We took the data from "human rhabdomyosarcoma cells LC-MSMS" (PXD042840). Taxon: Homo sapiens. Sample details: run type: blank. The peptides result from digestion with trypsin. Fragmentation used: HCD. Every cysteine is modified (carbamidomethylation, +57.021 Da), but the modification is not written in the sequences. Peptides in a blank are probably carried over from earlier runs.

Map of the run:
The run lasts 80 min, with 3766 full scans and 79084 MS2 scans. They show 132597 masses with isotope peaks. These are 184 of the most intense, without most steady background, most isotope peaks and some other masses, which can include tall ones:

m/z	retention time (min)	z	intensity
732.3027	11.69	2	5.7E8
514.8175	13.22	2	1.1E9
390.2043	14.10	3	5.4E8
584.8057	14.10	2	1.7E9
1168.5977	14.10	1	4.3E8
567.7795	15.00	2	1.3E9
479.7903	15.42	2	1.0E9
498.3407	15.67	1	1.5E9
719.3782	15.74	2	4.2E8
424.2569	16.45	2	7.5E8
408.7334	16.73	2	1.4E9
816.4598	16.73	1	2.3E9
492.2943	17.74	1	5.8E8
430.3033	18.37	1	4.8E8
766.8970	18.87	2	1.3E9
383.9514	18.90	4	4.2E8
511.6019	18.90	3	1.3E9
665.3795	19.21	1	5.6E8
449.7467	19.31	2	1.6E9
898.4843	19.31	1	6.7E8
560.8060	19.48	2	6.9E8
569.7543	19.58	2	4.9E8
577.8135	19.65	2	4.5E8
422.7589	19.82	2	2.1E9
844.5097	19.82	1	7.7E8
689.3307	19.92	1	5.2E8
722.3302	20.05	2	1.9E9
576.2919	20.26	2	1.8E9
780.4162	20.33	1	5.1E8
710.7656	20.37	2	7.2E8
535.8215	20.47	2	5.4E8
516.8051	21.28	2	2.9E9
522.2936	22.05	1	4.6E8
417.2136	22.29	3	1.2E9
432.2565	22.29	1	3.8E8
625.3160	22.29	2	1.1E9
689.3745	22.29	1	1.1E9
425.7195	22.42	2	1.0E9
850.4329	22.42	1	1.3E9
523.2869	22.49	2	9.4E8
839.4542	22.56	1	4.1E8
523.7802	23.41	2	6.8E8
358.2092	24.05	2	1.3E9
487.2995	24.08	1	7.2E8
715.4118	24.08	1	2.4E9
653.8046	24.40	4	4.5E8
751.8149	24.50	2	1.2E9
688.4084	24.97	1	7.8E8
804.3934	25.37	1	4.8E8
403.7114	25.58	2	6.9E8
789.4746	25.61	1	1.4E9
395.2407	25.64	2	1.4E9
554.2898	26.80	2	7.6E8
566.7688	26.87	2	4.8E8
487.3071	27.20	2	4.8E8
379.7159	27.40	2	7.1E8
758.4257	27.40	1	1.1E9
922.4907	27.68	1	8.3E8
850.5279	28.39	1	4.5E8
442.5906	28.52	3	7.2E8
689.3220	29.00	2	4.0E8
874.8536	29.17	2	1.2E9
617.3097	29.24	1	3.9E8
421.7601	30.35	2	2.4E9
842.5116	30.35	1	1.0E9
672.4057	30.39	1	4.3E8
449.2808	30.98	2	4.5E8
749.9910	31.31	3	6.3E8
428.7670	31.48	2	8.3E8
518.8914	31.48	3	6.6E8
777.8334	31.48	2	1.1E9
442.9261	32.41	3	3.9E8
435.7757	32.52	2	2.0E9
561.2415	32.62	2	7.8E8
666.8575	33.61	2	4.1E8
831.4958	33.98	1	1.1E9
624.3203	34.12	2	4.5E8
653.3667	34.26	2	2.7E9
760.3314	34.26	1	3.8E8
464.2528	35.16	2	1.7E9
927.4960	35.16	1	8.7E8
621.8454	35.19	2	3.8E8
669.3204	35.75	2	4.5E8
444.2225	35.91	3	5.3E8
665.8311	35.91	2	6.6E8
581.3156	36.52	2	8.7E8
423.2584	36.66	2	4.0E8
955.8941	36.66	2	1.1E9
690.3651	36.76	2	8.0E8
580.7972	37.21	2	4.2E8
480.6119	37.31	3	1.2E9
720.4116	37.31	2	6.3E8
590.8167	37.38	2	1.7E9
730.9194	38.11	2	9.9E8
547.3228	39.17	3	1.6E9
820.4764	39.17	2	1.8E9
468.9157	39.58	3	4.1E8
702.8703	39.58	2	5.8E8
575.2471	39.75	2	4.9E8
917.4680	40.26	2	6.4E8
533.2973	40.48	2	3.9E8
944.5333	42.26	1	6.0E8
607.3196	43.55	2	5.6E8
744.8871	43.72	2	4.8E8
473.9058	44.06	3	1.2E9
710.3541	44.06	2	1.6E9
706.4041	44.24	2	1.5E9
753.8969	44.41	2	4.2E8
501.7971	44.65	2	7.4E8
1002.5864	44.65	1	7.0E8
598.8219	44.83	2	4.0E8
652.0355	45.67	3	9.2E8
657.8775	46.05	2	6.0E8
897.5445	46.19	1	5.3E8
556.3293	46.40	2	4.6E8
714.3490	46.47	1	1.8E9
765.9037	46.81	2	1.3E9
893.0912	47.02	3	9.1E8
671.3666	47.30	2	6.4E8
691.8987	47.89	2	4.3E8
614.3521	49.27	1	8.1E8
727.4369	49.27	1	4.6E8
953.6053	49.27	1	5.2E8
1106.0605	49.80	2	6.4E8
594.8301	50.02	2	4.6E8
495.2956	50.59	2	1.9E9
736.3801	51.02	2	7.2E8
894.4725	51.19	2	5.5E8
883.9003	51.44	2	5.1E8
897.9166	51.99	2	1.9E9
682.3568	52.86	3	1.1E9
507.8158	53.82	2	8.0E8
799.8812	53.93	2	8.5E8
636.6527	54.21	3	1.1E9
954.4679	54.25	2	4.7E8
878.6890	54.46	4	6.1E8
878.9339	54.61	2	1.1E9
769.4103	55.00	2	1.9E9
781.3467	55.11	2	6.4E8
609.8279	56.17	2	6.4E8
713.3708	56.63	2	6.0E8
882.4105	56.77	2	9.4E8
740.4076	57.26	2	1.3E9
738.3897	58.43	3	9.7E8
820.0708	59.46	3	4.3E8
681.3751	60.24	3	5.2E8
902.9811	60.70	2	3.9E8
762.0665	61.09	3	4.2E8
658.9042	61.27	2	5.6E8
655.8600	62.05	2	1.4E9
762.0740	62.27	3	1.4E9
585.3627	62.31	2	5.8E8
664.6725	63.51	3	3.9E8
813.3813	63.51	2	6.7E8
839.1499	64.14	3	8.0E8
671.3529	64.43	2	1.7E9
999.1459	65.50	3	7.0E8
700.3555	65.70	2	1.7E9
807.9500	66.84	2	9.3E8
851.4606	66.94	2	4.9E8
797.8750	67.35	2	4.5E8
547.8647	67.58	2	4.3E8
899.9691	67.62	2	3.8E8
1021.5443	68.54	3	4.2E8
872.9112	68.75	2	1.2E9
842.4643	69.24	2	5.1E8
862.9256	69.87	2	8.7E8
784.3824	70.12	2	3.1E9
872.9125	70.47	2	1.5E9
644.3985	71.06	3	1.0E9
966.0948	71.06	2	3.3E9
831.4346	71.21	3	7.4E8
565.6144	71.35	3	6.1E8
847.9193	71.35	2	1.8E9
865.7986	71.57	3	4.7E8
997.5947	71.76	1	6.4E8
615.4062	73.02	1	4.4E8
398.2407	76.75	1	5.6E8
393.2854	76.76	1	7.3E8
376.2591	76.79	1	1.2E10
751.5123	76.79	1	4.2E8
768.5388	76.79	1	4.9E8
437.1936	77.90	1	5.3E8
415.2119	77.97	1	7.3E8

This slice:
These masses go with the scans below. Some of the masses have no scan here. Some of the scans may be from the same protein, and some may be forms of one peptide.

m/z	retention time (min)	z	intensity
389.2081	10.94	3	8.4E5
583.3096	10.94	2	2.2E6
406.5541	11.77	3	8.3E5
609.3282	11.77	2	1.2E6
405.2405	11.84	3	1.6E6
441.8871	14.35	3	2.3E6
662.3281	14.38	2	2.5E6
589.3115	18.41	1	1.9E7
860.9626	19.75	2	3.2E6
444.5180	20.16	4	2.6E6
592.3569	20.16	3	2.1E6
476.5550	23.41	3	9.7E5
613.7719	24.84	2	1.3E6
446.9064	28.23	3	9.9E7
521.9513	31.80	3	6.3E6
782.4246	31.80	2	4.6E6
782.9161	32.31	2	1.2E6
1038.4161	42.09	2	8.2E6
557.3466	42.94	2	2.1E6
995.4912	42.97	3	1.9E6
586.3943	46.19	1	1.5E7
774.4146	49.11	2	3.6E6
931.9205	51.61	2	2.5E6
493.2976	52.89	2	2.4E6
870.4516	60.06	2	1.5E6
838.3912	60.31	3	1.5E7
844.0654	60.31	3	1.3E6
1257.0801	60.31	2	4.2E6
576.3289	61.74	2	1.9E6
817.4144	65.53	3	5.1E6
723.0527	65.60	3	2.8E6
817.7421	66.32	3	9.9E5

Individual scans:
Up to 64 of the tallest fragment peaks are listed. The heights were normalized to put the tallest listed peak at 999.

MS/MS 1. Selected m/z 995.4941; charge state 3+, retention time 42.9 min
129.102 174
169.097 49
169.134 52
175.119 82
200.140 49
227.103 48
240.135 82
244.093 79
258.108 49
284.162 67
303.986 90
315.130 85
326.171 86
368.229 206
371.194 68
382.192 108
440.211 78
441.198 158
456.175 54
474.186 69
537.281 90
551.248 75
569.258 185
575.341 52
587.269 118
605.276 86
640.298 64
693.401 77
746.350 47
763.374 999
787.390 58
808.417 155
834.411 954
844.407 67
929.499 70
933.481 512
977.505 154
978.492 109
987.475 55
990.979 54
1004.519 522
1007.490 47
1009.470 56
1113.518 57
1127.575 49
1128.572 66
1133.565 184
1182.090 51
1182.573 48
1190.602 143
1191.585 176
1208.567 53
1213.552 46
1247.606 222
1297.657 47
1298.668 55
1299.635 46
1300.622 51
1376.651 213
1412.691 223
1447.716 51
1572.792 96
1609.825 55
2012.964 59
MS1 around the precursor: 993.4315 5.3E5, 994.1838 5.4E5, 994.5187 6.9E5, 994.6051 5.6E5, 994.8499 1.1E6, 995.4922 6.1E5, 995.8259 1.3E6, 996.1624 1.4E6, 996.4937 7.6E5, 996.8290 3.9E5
Best candidate: LSTSSEPAAKPEVDPVENEAVAPEFTNR - 99%
Fragment assignments: 763.374 = y6 | 834.411 = y7 | 1004.519 = y9 | 933.481 = y8 | 1412.691 = b14 | 1247.606 = y11 | 1376.651 = y12 | 368.229 = int(PAAK) | 569.258 = int(PVENE) | 1133.565 = y10 | 441.198 = int(PEVD) | 1190.602 = y22^2+ | 587.269 = b6-H2O | 382.192 = y6^2+ | 1572.792 = y14 | 537.281 = y4 | 326.171 = int(PEV) | 605.276 = b6 | 315.130 = int(NEA) | 175.119 = y1 | 240.135 = int(PAA) | 244.093 = int(EN) | 371.194 = b4-H2O | 284.162 = b3-H2O | 844.407 = b9 | 640.298 = int(PVENEA) | 2012.964 = y18 | 1298.668 = b13 isotope | 990.979 = b19^2+ | 1182.090 = y22-NH3^2+ | 200.140 = int(AK) | 169.097 = int(PA) | 227.103 = int(EP) | 1297.657 = b13 | 746.350 = y6-NH3

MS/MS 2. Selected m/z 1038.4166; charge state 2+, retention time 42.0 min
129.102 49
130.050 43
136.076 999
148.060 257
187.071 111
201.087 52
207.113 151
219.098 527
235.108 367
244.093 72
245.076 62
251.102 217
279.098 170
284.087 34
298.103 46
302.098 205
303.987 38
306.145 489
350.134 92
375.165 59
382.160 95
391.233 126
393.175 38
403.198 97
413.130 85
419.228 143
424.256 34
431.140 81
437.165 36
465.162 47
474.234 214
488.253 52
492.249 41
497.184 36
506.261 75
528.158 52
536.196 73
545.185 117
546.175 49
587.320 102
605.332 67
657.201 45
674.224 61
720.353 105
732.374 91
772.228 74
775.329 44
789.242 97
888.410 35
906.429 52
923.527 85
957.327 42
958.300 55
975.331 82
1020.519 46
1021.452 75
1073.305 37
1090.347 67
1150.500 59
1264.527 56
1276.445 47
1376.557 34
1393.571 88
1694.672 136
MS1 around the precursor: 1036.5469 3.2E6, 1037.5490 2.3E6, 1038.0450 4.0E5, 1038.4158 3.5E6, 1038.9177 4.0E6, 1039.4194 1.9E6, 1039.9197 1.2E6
Best candidate: YAALSVDGEDENEGEDYAE - 99%
Fragment assignments: 136.076 = Imm-Y | 219.098 = y2 | 306.145 = b3 | 235.108 = b2 | 148.060 = y1 | 251.102 = int(DY-CO) | 302.098 = int(DGE) | 279.098 = int(DY) | 207.113 = a2 | 419.228 = b4 | 1694.672 = b16 | 391.233 = a4 | 187.071 = int(GE) | 720.353 = b7 | 587.320 = b6-H2O | 382.160 = y3 | 350.134 = int(DYA) | 1393.571 = b13 | 431.140 = int(GEDE) | 1021.452 = b10 | 506.261 = b5 | 244.093 = int(EN) | 605.332 = b6 | 245.076 = int(ED) | 1150.500 = b11 | 1264.527 = b12 | 201.087 = y2-H2O | 488.253 = b5-H2O | 906.429 = b9 | 465.162 = int(GEDY) | 130.050 = y1-H2O | 497.184 = y4 | 888.410 = b9-H2O | 284.087 = int(DGE-H2O) | 1376.557 = b13-NH3

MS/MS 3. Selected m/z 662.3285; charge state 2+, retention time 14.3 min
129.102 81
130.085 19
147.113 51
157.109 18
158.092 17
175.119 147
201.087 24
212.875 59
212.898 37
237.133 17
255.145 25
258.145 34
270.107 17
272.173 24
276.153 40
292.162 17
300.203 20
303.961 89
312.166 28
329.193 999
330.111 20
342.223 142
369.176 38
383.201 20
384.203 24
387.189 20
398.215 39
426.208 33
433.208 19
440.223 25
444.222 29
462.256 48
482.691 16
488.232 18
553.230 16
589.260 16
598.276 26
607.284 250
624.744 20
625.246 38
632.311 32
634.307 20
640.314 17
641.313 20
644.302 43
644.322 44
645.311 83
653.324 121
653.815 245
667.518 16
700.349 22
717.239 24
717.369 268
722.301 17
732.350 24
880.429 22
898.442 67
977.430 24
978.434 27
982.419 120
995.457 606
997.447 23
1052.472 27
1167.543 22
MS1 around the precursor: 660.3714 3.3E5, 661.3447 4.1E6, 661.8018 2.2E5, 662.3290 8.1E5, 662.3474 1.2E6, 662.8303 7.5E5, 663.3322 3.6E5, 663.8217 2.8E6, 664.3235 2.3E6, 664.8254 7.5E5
Best candidate: KGRPYDYN(deam)GPR - 99%
Fragment assignments: 329.193 = y3 | 995.457 = b8 | 717.369 = b6 | 607.284 = y5 | 653.815 = precursor-NH3^2+ | 175.119 = y1 | 342.223 = b3 | 653.324 = precursor-H2O^2+ | 982.419 = y8 | 426.208 = y4-H2O | 444.222 = y4 | 312.166 = y3-NH3 | 978.434 = b8-NH3 | 1052.472 = b9 | 598.276 = y10^2+ | 255.145 = y2-NH3 | 272.173 = y2 | 977.430 = b8-H2O | 880.429 = b7 | 700.349 = b6-NH3 | 157.109 = y1-H2O | 270.107 = int(N(deam)GP) | 722.301 = y6 | 158.092 = y1-NH3

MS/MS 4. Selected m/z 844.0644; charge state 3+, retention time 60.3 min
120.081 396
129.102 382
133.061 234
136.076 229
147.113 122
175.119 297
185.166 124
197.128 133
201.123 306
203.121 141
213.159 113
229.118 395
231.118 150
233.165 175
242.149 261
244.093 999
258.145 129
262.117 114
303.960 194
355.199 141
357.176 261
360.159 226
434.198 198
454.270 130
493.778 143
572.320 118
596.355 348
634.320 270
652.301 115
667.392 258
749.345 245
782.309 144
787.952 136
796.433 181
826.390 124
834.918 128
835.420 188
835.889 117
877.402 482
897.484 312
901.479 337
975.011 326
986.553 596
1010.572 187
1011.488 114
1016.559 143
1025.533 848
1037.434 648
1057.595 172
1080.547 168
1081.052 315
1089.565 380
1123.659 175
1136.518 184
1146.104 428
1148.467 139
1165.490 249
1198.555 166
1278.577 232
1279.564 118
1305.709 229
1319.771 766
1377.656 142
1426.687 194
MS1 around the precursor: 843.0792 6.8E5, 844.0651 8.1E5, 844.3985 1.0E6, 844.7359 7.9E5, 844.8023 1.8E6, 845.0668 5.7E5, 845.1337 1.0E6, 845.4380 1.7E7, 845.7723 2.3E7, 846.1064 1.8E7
Best candidate: VMEM(ox)YQPSAVVLQCGADSLSGDR picked at isotope +1 - 70%; or VMEMYQP(ox)SAVVLQCGADSLSGDR picked at isotope +1 - 15%
The doubt is over which residue is modified.
Fragment assignments under the best match: 244.093 = int(GAD) | 1037.434 = y10 | 877.402 = y9 | 175.119 = y1 | 634.320 = y6 | 1165.490 = y11 | 749.345 = y7 | 1278.577 = y12 | 136.076 = Imm-Y | 360.159 = b3 | 434.198 = y4 | 231.118 = b2 | 1377.656 = y13 | 203.121 = a2 | 355.199 = int(PSAV) | 1148.467 = y11-NH3 | 454.270 = int(PSAVV) | 258.145 = int(SAV)

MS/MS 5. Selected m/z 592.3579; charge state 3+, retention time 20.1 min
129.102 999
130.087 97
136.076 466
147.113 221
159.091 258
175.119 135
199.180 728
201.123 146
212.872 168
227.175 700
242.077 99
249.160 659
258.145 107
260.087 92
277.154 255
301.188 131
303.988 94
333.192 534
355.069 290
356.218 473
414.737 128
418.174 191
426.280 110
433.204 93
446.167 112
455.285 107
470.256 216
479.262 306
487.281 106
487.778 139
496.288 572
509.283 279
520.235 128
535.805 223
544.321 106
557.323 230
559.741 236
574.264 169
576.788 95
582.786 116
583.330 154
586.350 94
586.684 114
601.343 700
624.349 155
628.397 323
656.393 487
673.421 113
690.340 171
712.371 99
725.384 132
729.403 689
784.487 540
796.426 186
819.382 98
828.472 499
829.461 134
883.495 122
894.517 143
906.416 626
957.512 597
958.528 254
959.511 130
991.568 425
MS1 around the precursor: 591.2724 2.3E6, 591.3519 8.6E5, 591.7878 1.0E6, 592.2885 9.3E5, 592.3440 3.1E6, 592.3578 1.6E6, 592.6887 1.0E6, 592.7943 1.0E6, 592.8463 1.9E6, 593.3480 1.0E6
Best candidate: RGLVMVKPGSIKPHQK - 90%
Fragment assignments: 129.102 = y1-H2O | 496.288 = y9^2+ | 784.487 = b7 | 656.393 = b6 | 991.568 = y9 | 628.397 = a6 | 509.283 = y4 | 557.323 = b5 | 147.113 = y1 | 894.517 = y8 | 487.778 = y9-NH3^2+ | 586.684 = precursor-NH3^3+ | 426.280 = b4 | 258.145 = y2-NH3 | 487.281 = y9-H2O^2+ | 130.087 = y1-NH3 | 586.350 = precursor-H2O^3+
Another precursor seems to contribute: YLSEVASGDNK, charge 2, m/z 591.79; its peaks: 277.154 = b2 | 433.204 = y4 | 520.235 = y5 | 690.340 = y7 | 819.382 = y8 | 906.416 = y9

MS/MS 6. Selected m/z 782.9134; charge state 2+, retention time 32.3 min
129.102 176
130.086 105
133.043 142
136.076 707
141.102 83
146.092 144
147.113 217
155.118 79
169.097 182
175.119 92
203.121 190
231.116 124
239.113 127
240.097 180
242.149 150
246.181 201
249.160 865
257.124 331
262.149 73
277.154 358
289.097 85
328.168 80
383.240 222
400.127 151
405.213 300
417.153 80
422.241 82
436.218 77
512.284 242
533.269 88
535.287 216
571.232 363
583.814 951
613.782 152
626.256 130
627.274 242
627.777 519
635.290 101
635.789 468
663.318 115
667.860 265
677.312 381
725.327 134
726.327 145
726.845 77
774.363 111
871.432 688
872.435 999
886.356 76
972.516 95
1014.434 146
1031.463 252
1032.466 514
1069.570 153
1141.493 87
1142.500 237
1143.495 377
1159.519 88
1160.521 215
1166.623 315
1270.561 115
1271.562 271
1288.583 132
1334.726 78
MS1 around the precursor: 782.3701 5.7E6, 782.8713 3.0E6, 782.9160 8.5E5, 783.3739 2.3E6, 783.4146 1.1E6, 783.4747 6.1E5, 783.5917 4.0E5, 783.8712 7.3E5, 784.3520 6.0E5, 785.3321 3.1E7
Best candidate: VMPAPPPKEN(deam)AWVK - 65%
Fragment assignments: 583.814 = y10^2+ | 1166.623 = y10 | 667.860 = y12^2+ | 147.113 = y1 | 535.287 = y9^2+ | 246.181 = y2 | 203.121 = a2 | 129.102 = y1-H2O | 1069.570 = y9 | 231.116 = b2 | 130.086 = y1-NH3 | 972.516 = y8 | 328.168 = b3

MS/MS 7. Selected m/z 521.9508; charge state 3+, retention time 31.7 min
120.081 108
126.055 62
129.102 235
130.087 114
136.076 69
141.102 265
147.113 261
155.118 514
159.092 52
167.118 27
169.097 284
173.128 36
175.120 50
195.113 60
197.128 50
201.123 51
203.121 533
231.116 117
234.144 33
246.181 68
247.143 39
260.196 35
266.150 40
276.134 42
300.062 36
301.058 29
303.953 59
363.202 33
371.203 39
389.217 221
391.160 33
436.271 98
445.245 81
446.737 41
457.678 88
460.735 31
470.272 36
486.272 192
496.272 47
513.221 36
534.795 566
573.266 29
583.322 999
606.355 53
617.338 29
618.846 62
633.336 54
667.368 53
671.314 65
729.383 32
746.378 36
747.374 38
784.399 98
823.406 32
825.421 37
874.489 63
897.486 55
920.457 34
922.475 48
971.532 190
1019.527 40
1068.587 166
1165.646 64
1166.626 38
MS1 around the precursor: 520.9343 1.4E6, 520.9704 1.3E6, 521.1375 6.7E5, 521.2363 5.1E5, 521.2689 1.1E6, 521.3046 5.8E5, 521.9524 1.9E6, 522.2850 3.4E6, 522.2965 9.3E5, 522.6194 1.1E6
Best candidate: VMPAPPPKENAWVK - 99%
Fragment assignments: 583.322 = y10^2+ | 534.795 = y9^2+ | 203.121 = a2 | 169.097 = int(PA) | 141.102 = int(PA-CO) | 147.113 = y1 | 129.102 = y1-H2O | 486.272 = y8^2+ | 971.532 = y8 | 1068.587 = y9 | 231.116 = b2 | 130.087 = y1-NH3 | 445.245 = y12^3+ | 246.181 = y2 | 1165.646 = y10 | 874.489 = y7 | 618.846 = y11^2+ | 195.113 = int(PP) | 667.368 = y12^2+ | 159.092 = Imm-W | 266.150 = int(PAP) | 746.378 = y6 | 363.202 = int(PAPP) | 617.338 = y5 | 167.118 = int(PP-CO)

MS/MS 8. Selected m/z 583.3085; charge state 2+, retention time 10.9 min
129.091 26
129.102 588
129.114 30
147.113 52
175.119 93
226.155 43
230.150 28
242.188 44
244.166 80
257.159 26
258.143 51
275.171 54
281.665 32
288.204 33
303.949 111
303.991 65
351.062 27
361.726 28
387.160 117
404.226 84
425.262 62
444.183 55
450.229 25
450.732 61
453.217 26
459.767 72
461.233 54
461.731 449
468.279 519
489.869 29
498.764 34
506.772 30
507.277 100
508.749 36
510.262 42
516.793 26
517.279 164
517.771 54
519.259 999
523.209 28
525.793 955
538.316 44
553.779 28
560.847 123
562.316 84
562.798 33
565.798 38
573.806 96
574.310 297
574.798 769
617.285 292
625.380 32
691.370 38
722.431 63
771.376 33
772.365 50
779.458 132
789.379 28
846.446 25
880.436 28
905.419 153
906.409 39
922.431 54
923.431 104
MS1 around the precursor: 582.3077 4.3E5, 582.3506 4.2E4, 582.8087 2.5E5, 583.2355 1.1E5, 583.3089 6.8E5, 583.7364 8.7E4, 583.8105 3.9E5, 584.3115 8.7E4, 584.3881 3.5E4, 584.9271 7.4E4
Best candidate: DDRGPPQRPK - 99%
Fragment assignments: 525.793 = y9^2+ | 574.798 = precursor-NH3^2+ | 129.102 = y1-H2O | 468.279 = y8^2+ | 461.731 = b8^2+ | 574.310 = precursor-H2O^2+ | 517.279 = y9-NH3^2+ | 905.419 = b8-NH3 | 779.458 = y7 | 387.160 = b3 | 244.166 = y2 | 459.767 = y8-NH3^2+ | 722.431 = y6 | 444.183 = b4 | 922.431 = b8 | 147.113 = y1 | 226.155 = y2-H2O | 510.262 = b9^2+ | 625.380 = y5 | 129.114 = Imm-R | 361.726 = y6^2+ | 516.793 = y9-H2O^2+ | 453.217 = b8-NH3^2+

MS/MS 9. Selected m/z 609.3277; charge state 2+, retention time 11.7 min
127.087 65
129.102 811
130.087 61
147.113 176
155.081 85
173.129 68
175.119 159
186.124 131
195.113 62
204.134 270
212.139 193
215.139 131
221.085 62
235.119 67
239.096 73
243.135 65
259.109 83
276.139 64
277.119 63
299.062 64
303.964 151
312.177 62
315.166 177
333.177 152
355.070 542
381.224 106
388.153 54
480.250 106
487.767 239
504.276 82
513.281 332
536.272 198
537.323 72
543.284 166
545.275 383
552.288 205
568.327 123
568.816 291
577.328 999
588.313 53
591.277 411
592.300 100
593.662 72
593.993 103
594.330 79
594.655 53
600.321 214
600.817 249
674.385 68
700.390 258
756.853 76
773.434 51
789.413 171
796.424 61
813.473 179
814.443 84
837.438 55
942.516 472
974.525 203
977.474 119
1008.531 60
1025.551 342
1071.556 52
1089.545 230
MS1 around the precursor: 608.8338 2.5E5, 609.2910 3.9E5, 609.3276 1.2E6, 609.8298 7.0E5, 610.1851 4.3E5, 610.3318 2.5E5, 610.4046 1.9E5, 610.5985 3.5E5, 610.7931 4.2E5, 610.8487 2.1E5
Best candidate: KM(ox)EIYRPHK - 99%
Fragment assignments: 577.328 = precursor-CH4SO^2+ | 129.102 = y1-H2O | 942.516 = y7 | 545.275 = y8^2+ | 1025.551 = y8-CH4SO | 513.281 = y8-CH4SO^2+ | 700.390 = y5 | 600.817 = precursor-NH3^2+ | 1089.545 = y8 | 600.321 = precursor-H2O^2+ | 536.272 = b8^2+ | 212.139 = b2-CH4SO | 813.473 = y6 | 147.113 = y1 | 381.224 = y3 | 259.109 = b2-NH3 | 537.323 = y4 | 276.139 = b2 | 130.087 = y1-NH3 | 837.438 = b6 | 388.153 = b3-NH3 | 1071.556 = b8 | 773.434 = b6-CH4SO

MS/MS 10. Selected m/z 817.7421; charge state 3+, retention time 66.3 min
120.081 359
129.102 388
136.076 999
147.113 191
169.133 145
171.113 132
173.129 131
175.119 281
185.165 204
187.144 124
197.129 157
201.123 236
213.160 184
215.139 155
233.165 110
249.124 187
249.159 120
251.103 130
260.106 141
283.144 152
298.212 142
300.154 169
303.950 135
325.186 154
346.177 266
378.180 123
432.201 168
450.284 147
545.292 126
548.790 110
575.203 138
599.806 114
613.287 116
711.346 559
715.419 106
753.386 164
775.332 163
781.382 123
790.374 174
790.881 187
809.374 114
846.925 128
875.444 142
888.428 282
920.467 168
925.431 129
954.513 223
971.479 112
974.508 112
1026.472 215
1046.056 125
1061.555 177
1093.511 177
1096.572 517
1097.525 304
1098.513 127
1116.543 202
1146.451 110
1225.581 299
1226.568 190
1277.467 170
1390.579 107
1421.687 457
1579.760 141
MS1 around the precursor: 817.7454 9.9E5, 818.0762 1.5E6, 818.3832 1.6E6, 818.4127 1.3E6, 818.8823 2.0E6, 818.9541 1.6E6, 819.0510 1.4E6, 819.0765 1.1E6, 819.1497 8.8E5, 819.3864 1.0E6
Best candidate: ISYFTFIGTPVQATN(deam)MNDFKR - 55%; or ISYFTFIGTPVQATNMN(deam)DFKR - 40%
The doubt is over which residue is modified.
Fragment assignments under the best match: 136.076 = Imm-Y | 711.346 = y12^2+ | 1421.687 = y12 | 120.081 = Imm-F | 1097.525 = y9 | 1225.581 = y10 | 175.119 = y1 | 346.177 = b3-H2O | 201.123 = b2 | 1026.472 = y8 | 249.124 = int(FT) | 790.881 = y14^2+ isotope | 790.374 = y14^2+ | 920.467 = y16^2+ | 197.129 = int(PV) | 325.186 = int(PVQ) | 450.284 = y3 | 169.133 = int(PV-CO) | 1579.760 = y14 | 171.113 = int(IG) | 173.129 = a2 | 251.103 = int(SY) | 925.431 = y7 | 846.925 = y15^2+ | 781.382 = y14-H2O^2+ | 613.287 = y10^2+

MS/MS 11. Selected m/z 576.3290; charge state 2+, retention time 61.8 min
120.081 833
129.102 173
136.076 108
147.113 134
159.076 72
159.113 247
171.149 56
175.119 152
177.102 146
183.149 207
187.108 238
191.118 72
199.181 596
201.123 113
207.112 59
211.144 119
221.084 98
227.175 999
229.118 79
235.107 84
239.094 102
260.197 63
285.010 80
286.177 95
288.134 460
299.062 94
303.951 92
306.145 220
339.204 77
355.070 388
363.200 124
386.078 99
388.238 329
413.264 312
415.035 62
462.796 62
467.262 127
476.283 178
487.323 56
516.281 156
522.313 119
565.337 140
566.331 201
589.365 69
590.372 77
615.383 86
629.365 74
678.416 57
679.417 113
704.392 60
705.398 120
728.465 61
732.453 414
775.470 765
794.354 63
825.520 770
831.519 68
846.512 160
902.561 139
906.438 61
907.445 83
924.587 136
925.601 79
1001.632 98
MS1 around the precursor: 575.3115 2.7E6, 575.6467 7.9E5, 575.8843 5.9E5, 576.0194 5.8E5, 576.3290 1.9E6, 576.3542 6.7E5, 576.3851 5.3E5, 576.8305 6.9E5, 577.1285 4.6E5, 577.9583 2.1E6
Best candidate: ASFAPISFAIK - 99%
Fragment assignments: 120.081 = Imm-F | 775.470 = y7 | 288.134 = b3-H2O | 388.238 = y7^2+ | 306.145 = b3 | 129.102 = y1-H2O | 846.512 = y8 | 516.281 = int(PISFA) | 565.337 = y5 | 147.113 = y1 | 629.365 = int(PISFAI) | 159.076 = b2 | 260.197 = y2 | 678.416 = y6
Another precursor seems to contribute: ILVPIQQVLK, charge 2, m/z 575.88; its peaks: 227.175 = b2 | 487.323 = y4 | 615.383 = y5 | 728.465 = y6 | 825.520 = y7 | 924.587 = y8

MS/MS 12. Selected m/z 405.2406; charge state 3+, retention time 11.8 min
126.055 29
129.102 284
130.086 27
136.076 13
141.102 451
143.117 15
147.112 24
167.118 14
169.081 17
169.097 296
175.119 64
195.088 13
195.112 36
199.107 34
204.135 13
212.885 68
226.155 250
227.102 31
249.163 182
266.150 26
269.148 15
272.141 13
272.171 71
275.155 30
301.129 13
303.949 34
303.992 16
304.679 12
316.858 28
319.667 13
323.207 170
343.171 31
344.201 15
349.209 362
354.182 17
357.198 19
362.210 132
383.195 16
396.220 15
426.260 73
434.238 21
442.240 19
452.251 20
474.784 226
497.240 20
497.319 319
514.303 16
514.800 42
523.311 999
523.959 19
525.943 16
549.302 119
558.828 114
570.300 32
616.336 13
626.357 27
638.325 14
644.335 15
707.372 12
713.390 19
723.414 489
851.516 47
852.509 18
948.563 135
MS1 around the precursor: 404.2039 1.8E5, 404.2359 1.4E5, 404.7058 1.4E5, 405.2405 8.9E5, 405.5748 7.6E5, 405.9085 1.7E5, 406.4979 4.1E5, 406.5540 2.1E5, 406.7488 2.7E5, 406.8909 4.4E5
Best candidate: PAPPKPEPKPR - 50%; or PAPPKPEPRPK - 50%
The fragments do not clearly separate these candidates.
Fragment assignments under the best match: 523.311 = y9^2+ | 723.414 = y6 | 141.102 = a2 | 349.209 = y9^3+ | 497.319 = y4 | 169.097 = b2 | 226.155 = int(PK) | 474.784 = y8^2+ | 249.163 = y4^2+ | 323.207 = int(PPK) | 948.563 = y8 | 362.210 = y6^2+ | 549.302 = int(PPKPE) | 558.828 = y10^2+ | 426.260 = y7^2+ | 272.171 = y2 | 175.119 = y1 | 851.516 = y7 | 514.800 = y9-NH3^2+ | 195.112 = int(PP) | 199.107 = int(PE-CO) | 227.102 = int(PE) | 316.858 = y8^3+ | 626.357 = y5 | 266.150 = b3 | 452.251 = int(PKPE) | 514.303 = y9-H2O^2+ | 167.118 = int(PP-CO) | 304.679 = y5-H2O^2+

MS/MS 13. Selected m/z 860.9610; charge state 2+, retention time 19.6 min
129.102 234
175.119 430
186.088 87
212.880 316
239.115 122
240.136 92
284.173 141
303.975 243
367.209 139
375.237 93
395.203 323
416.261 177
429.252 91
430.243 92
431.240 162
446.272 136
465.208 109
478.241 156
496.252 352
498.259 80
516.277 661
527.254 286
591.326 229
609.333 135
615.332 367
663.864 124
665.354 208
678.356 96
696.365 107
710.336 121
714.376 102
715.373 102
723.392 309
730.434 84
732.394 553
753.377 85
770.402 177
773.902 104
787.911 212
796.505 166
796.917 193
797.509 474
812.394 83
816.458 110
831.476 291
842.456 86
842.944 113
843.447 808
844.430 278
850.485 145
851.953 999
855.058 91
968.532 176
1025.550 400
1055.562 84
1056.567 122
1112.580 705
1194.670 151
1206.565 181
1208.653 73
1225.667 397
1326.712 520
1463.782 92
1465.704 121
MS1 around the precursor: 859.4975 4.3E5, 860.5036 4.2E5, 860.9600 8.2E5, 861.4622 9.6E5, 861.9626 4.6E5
Best candidate: ASVHTLSGHTNAVATVR - 99%
Fragment assignments: 851.953 = precursor-H2O^2+ | 1112.580 = y11 | 732.394 = y14^2+ | 1326.712 = y13 | 175.119 = y1 | 1025.550 = y10 | 1225.667 = y12 | 496.252 = b5 | 395.203 = b4 | 723.392 = y14-H2O^2+ | 831.476 = y8 | 591.326 = b6-H2O | 968.532 = y9 | 478.241 = b5-H2O | 367.209 = a4 | 446.272 = y4 | 609.333 = b6 | 663.864 = y13^2+ | 239.115 = int(HT) | 696.365 = b7 | 773.902 = b16^2+ | 715.373 = b15-H2O^2+ | 678.356 = b7-H2O | 375.237 = y3 | 1463.782 = y14 | 240.136 = b3-H2O | 429.252 = y4-NH3 | 186.088 = int(NA) | 753.377 = b8 | 730.434 = y7 | 1208.653 = y12-NH3

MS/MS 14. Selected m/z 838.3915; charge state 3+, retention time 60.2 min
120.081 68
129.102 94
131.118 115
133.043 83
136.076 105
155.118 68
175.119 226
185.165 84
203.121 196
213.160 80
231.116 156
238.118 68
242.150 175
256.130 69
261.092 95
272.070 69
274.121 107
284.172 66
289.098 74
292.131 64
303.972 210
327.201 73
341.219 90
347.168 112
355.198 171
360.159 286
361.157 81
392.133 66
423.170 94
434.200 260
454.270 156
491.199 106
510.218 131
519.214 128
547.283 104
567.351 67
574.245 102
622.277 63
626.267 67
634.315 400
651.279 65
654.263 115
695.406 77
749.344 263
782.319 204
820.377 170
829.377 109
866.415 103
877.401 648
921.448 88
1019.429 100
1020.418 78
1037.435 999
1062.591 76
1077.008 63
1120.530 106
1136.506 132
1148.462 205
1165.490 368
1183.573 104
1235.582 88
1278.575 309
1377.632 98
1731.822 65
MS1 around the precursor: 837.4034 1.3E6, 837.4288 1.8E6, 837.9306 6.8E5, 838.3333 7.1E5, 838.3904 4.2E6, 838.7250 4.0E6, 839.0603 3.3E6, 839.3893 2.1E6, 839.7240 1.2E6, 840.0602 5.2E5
Best candidate: VMEMYQPSAVVLQCGADSLSGDR - 99%
Fragment assignments: 1037.435 = b9 | 877.401 = y9 | 634.315 = y6 | 1165.490 = y11 | 1278.575 = y12 | 360.159 = b3 | 749.344 = y7 | 434.200 = y4 | 175.119 = y1 | 1148.462 = y11-NH3 | 782.319 = b6 | 203.121 = a2 | 242.150 = int(LQ) | 355.198 = int(PSAV) | 820.377 = y8 | 231.116 = b2 | 454.270 = int(PSAVV) | 1136.506 = b10 | 510.218 = y10-H2O^2+ | 519.214 = y10^2+ | 654.263 = b5 | 347.168 = y3 | 491.199 = b4 | 136.076 = Imm-Y | 547.283 = y5 | 866.415 = y17^2+ | 574.245 = y11-H2O^2+ | 1019.429 = b9-H2O | 1377.632 = y13 | 261.092 = int(ME) | 423.170 = int(MYQ) | 341.219 = int(VLQ) | 1235.582 = b11 | 921.448 = y18-H2O^2+ | 185.165 = int(VL-CO) | 133.043 = Imm-C(cam) | 213.160 = int(VL) | 1020.418 = b9-NH3 | 289.098 = int(QC) | 256.130 = int(PSA) | 238.118 = int(PSA-H2O) | 567.351 = int(PSAVVL) | 626.267 = a5 | 392.133 = int(MEM) | 1731.822 = y17 | 292.131 = int(YQ)

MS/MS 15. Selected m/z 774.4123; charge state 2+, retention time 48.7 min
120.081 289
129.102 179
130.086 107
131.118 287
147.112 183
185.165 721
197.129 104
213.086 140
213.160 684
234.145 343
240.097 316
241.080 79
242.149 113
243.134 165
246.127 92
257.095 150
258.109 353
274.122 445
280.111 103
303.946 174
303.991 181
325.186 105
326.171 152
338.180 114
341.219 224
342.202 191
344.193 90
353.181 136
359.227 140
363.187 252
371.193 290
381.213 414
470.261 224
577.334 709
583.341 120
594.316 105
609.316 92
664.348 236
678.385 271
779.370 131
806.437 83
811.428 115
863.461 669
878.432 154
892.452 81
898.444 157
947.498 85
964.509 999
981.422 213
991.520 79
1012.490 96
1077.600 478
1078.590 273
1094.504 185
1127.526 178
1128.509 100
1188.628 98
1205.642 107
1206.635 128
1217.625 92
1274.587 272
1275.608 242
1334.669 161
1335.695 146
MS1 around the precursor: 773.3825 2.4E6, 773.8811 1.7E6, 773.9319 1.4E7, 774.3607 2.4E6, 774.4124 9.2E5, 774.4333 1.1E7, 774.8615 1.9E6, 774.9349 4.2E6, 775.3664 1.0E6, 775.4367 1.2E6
Best candidate: IVQLLGQN(deam)EVDYR - 30%
Fragment assignments: 185.165 = a2 | 213.160 = b2 | 1077.600 = b10-H2O | 1078.590 = b10-NH3 | 341.219 = b3 | 981.422 = y8 | 1094.504 = y9 | 338.180 = y2

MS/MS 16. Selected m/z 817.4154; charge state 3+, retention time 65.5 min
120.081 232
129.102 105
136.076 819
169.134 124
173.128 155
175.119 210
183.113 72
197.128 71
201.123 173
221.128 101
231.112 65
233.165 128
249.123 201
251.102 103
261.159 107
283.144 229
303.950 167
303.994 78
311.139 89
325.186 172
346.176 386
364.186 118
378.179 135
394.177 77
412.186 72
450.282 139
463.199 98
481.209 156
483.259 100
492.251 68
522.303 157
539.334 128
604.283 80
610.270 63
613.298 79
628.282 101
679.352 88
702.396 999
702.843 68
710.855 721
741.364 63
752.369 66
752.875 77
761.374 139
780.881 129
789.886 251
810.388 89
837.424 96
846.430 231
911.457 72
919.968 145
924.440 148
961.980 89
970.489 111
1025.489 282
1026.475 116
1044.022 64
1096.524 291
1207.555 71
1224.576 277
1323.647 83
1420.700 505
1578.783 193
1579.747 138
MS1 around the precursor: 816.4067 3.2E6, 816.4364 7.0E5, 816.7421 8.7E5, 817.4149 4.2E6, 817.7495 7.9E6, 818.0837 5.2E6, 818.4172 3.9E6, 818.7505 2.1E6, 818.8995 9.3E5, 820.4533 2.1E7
Best candidate: ISYFTFIGTPVQATNMNDFKR - 99%
Fragment assignments: 136.076 = Imm-Y | 710.855 = y12^2+ | 1420.700 = y12 | 346.176 = b3-H2O | 1096.524 = y9 | 1025.489 = y8 | 1224.576 = y10 | 789.886 = y14^2+ | 120.081 = Imm-F | 846.430 = y15^2+ | 283.144 = int(YF-CO) | 175.119 = y1 | 249.123 = int(FT) | 1578.783 = y14 | 201.123 = b2 | 325.186 = int(PVQ) | 173.128 = a2 | 924.440 = y7 | 919.968 = y16^2+ | 450.282 = y3 | 761.374 = y13^2+ | 780.881 = y14-H2O^2+ | 233.165 = int(FI-CO) | 169.134 = int(PV-CO) | 364.186 = b3 | 970.489 = y17^2+ | 261.159 = int(FI) | 251.102 = int(SY) | 221.128 = int(FT-CO) | 837.424 = y15-H2O^2+ | 311.139 = int(YF) | 961.980 = y17-NH3^2+ | 810.388 = y6 | 679.352 = y5 | 1323.647 = y11 | 604.283 = y10-NH3^2+ | 394.177 = int(YFT-H2O) | 752.875 = y13-H2O^2+ isotope | 911.457 = b8-H2O | 412.186 = int(YFT) | 183.113 = b2-H2O | 197.128 = int(PV) | 1207.555 = y10-NH3 | 752.369 = y13-H2O^2+ | 231.112 = int(FT-H2O) | 1044.022 = y18^2+ | 741.364 = b6-H2O

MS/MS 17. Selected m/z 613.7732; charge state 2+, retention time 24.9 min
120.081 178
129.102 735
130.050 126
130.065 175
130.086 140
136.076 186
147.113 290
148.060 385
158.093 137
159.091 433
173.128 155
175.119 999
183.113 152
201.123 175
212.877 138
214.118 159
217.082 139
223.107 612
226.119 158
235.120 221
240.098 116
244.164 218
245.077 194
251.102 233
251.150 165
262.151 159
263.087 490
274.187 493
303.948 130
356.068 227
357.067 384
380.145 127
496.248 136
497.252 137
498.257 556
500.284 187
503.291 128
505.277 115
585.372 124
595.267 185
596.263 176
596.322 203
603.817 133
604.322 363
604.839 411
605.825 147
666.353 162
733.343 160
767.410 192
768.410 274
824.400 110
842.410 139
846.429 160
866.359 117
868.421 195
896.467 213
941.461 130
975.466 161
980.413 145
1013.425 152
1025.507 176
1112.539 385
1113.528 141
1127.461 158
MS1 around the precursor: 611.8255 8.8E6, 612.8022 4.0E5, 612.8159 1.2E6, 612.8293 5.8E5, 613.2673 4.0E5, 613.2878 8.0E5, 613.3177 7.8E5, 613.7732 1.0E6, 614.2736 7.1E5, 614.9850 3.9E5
Best candidate: VNKYGDTWDE - 99%
Fragment assignments: 263.087 = y2 | 159.091 = Imm-W | 148.060 = y1 | 245.077 = y2-H2O | 136.076 = Imm-Y | 214.118 = b2 | 1127.461 = y9 | 1013.425 = y8 | 130.050 = y1-H2O | 505.277 = b4

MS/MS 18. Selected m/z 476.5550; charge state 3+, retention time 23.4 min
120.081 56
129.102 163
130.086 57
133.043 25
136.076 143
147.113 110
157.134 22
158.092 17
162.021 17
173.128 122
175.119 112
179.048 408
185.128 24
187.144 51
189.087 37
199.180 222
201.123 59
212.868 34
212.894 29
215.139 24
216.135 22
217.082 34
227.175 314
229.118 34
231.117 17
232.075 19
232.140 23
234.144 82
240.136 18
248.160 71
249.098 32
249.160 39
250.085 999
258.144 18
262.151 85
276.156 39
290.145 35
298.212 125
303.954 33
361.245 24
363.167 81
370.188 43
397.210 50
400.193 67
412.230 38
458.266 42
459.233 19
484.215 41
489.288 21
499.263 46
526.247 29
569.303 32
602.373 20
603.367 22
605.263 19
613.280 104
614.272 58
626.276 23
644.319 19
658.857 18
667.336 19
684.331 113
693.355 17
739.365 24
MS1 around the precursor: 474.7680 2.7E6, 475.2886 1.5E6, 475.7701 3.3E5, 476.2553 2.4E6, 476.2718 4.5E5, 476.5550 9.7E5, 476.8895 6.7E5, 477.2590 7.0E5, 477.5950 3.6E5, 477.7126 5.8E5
Best candidate: SIRPDN(deam)MSEYSK - 98%
Fragment assignments: 129.102 = y1-H2O | 136.076 = Imm-Y | 173.128 = a2 | 684.331 = b6 | 147.113 = y1 | 613.280 = y5 | 234.144 = y2 | 201.123 = b2 | 614.272 = y10^2+ | 130.086 = y1-NH3 | 397.210 = y3 | 484.215 = int(RPDN(deam)) | 569.303 = b5 | 526.247 = y4 | 216.135 = y2-H2O | 605.263 = y10-H2O^2+

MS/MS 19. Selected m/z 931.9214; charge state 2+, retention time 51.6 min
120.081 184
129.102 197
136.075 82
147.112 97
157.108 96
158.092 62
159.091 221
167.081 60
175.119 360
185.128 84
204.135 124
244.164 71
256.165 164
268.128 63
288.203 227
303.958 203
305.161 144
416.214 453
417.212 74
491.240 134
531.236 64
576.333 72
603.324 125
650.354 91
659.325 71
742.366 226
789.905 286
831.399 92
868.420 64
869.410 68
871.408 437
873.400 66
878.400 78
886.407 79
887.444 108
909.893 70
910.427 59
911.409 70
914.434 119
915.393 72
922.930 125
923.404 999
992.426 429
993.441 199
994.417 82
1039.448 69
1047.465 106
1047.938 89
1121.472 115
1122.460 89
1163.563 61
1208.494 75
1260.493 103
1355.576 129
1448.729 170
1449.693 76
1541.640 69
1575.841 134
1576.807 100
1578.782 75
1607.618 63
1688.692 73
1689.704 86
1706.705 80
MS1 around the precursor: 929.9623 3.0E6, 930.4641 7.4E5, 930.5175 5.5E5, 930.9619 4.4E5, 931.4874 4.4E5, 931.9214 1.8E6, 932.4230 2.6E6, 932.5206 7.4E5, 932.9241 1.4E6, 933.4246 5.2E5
Best candidate: RVFAECNDESFWFR - 99%
Fragment assignments: 923.404 = precursor-NH3^2+ | 871.408 = y6 | 992.426 = b8 | 175.119 = y1 | 742.366 = y5 | 159.091 = Imm-W | 120.081 = Imm-F | 305.161 = y2-NH3 | 491.240 = y3-NH3 | 1355.576 = b11 | 603.324 = b5 | 1121.472 = b9 | 1260.493 = y9 | 157.108 = y1-H2O | 1689.704 = y13-NH3 | 1706.705 = y13 | 1208.494 = b10 | 1688.692 = b13 | 1541.640 = b12 | 158.092 = y1-NH3

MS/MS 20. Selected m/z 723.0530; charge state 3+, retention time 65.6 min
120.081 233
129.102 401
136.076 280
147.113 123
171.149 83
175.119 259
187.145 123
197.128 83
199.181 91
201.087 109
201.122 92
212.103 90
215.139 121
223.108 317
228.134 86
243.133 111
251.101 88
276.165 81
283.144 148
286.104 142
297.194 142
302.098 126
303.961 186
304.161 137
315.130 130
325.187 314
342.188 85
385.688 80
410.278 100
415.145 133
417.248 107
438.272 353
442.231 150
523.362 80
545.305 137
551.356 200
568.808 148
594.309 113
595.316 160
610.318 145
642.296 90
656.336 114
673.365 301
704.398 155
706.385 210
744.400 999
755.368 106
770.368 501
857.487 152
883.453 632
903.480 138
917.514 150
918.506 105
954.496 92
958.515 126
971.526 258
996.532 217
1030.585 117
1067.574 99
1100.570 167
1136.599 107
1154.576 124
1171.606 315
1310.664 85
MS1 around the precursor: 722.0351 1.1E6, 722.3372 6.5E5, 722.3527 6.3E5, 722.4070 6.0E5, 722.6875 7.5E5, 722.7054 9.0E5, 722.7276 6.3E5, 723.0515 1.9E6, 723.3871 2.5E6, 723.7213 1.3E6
Best candidate: AGPPGAHRSPATSAGPELAGLPR - 60%
Fragment assignments: 744.400 = b8 | 883.453 = b20-NH3^2+ | 175.119 = y1 | 971.526 = y20^2+ | 1100.570 = b12 | 594.309 = b13^2+ | 1067.574 = y11

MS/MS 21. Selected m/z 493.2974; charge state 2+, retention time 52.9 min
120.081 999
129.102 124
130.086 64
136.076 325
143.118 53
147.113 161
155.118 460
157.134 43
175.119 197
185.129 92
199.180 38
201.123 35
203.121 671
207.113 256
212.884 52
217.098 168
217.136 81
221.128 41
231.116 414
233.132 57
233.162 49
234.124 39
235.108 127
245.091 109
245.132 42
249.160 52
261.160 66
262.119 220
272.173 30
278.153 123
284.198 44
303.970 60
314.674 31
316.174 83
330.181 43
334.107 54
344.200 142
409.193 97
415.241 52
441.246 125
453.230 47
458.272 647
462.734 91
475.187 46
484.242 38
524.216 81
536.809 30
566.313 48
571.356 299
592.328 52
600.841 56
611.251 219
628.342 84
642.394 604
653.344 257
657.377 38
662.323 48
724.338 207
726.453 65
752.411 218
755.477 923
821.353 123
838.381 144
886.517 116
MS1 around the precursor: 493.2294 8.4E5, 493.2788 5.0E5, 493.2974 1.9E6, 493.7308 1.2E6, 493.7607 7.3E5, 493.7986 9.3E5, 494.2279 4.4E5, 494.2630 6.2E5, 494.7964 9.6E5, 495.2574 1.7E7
Best candidate: VMLALPSVR - 99%
Fragment assignments: 755.477 = y7 | 203.121 = a2 | 458.272 = y4 | 642.394 = y6 | 231.116 = b2 | 571.356 = y5 | 175.119 = y1 | 344.200 = b3 | 441.246 = y4-NH3 | 886.517 = y8 | 185.129 = int(LA) | 217.136 = int(ML-CO) | 415.241 = b4 | 157.134 = int(LA-CO) | 245.132 = int(ML) | 221.128 = y4-NH3^2+
Another precursor seems to contribute: AYVSLFMR, charge 2, m/z 493.76; its peaks: 235.108 = b2 | 453.230 = y3 | 566.313 = y4 | 653.344 = y5 | 752.411 = y6

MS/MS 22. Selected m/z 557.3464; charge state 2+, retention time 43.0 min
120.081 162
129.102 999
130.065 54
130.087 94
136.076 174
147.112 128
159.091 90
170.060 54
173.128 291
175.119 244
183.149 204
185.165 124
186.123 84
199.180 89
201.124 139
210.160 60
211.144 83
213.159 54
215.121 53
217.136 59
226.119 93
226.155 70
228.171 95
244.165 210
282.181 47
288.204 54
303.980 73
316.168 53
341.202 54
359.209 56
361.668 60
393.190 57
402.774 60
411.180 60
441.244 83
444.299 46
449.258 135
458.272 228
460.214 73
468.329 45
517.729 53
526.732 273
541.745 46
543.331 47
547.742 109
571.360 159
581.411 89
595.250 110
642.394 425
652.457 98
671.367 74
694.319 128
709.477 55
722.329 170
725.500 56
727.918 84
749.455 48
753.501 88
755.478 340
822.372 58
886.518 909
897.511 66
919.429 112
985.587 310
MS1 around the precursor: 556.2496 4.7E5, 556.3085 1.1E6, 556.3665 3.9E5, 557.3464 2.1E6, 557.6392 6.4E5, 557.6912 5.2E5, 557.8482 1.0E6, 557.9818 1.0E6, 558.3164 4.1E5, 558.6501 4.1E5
Compared with scan 21, this peptide measures about 128.10 Da heavier. The peaks in common include scan 21's y1, y4, y5, y6, y7 and y8. Moved by the same mass: that scan's b2 to 359.209 (b3 here), b4 to 543.331 (b5 here).
Best candidate: KVMLALPSVR - 99%
Fragment assignments: 886.518 = y8 | 642.394 = y6 | 755.478 = y7 | 985.587 = y9 | 175.119 = y1 | 458.272 = y4 | 571.360 = y5 | 228.171 = b2 | 211.144 = b2-NH3 | 441.244 = y4-NH3 | 210.160 = b2-H2O | 359.209 = b3 | 341.202 = b3-H2O | 316.168 = int(MLA) | 282.181 = int(ALP) | 543.331 = b5

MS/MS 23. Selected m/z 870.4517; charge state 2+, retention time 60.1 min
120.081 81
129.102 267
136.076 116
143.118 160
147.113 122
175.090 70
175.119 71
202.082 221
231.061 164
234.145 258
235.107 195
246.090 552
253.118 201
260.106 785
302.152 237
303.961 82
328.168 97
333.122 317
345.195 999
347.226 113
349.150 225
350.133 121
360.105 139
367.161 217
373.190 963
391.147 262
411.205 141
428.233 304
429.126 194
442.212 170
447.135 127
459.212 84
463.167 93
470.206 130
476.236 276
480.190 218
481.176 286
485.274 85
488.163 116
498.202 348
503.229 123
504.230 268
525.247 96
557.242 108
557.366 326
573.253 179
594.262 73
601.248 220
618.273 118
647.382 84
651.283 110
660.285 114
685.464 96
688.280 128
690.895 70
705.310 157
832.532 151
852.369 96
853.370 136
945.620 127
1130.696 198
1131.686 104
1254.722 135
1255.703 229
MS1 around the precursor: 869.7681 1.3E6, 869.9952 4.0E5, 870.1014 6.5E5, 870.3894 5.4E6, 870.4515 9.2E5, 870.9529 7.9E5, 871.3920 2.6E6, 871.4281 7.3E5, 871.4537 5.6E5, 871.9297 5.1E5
Best candidate: DDESYGQIFKPIISK - 99%
Fragment assignments: 557.366 = y5 | 129.102 = y1-H2O | 234.145 = y2 | 1130.696 = y10 | 429.126 = b4-H2O | 231.061 = b2 | 832.532 = y7 | 360.105 = b3 | 945.620 = y8 | 447.135 = b4 | 147.113 = y1 | 136.076 = Imm-Y | 347.226 = y3 | 685.464 = y6 | 647.382 = y11^2+ | 120.081 = Imm-F | 690.895 = y12^2+

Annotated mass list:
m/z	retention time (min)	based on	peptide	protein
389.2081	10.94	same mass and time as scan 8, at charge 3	DDRGPPQRPK	EIF4B
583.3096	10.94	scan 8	DDRGPPQRPK	EIF4B
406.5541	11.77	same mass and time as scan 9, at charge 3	KM(ox)EIYRPHK	HDAC2 (or a close relative)
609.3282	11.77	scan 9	KM(ox)EIYRPHK	HDAC2 (or a close relative)
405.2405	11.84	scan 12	PAPPKPEPKPR (uncertain)	HMGN3, if the peptide is right
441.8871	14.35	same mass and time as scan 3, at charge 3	KGRPYDYN(deam)GPR	PDIA4
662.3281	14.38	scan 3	KGRPYDYN(deam)GPR	PDIA4
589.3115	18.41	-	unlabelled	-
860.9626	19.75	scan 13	ASVHTLSGHTNAVATVR	PLRG1
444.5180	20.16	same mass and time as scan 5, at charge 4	RGLVMVKPGSIKPHQK	TUFM
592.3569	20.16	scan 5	RGLVMVKPGSIKPHQK	TUFM
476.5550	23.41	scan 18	SIRPDN(deam)MSEYSK	HDAC2 (or a close relative)
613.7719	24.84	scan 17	VNKYGDTWDE	OCIAD1
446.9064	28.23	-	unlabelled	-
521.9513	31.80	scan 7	VMPAPPPKENAWVK	EIF4B
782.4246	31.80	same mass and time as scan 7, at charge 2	VMPAPPPKENAWVK	EIF4B
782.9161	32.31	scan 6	VMPAPPPKEN(deam)AWVK (uncertain)	EIF4B, if the peptide is right
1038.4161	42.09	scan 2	YAALSVDGEDENEGEDYAE	EIF4B
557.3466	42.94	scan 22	KVMLALPSVR	PPP1R7
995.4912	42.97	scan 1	LSTSSEPAAKPEVDPVENEAVAPEFTNR	MRPL18
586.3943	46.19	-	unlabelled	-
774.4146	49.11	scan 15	IVQLLGQN(deam)EVDYR (only a guess)	UCK2, if the peptide is right
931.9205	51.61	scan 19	RVFAECNDESFWFR	OCIAD1
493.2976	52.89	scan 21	VMLALPSVR	PPP1R7
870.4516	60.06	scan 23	DDESYGQIFKPIISK	HDAC2
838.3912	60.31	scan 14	VMEMYQPSAVVLQCGADSLSGDR	HDAC2
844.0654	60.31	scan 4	VMEM(ox)YQPSAVVLQCGADSLSGDR picked at isotope +1 (site uncertain)	HDAC2
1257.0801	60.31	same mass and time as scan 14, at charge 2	VMEMYQPSAVVLQCGADSLSGDR	HDAC2
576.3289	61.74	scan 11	ASFAPISFAIK	SFSWAP
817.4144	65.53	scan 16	ISYFTFIGTPVQATNMNDFKR	TXNL1
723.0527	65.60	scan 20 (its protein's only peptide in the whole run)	AGPPGAHRSPATSAGPELAGLPR (uncertain)	MEX3A, if the peptide is right (rests on one peptide)
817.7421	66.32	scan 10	ISYFTFIGTPVQATN(deam)MNDFKR (site uncertain)	TXNL1

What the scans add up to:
- Scans 2, 7 and 8: 3 peptides of Eukaryotic translation initiation factor 4B (EIF4B, P23588). These scans cover residues 324-333, 473-486 and 593-611 of its 611 residues. Scan 6 may belong here too.
- Scans 4, 9, 14, 18 and 23: 4 peptides of Histone deacetylase 2 (HDAC2, Q92769). These scans cover residues 51-59, 79-90 and 234-271 of its 488 residues. 2 of the peptides could also come from a close relative.
- Scans 17 and 19: 2 peptides of OCIA domain-containing protein 1 (OCIAD1, Q9NX40). These scans cover residues 33-46 and 236-245 of its 245 residues.
- Scans 21 and 22: 2 peptides of Protein phosphatase 1 regulatory subunit 7 (PPP1R7, Q15435). These scans cover residues 342-351 of its 360 residues.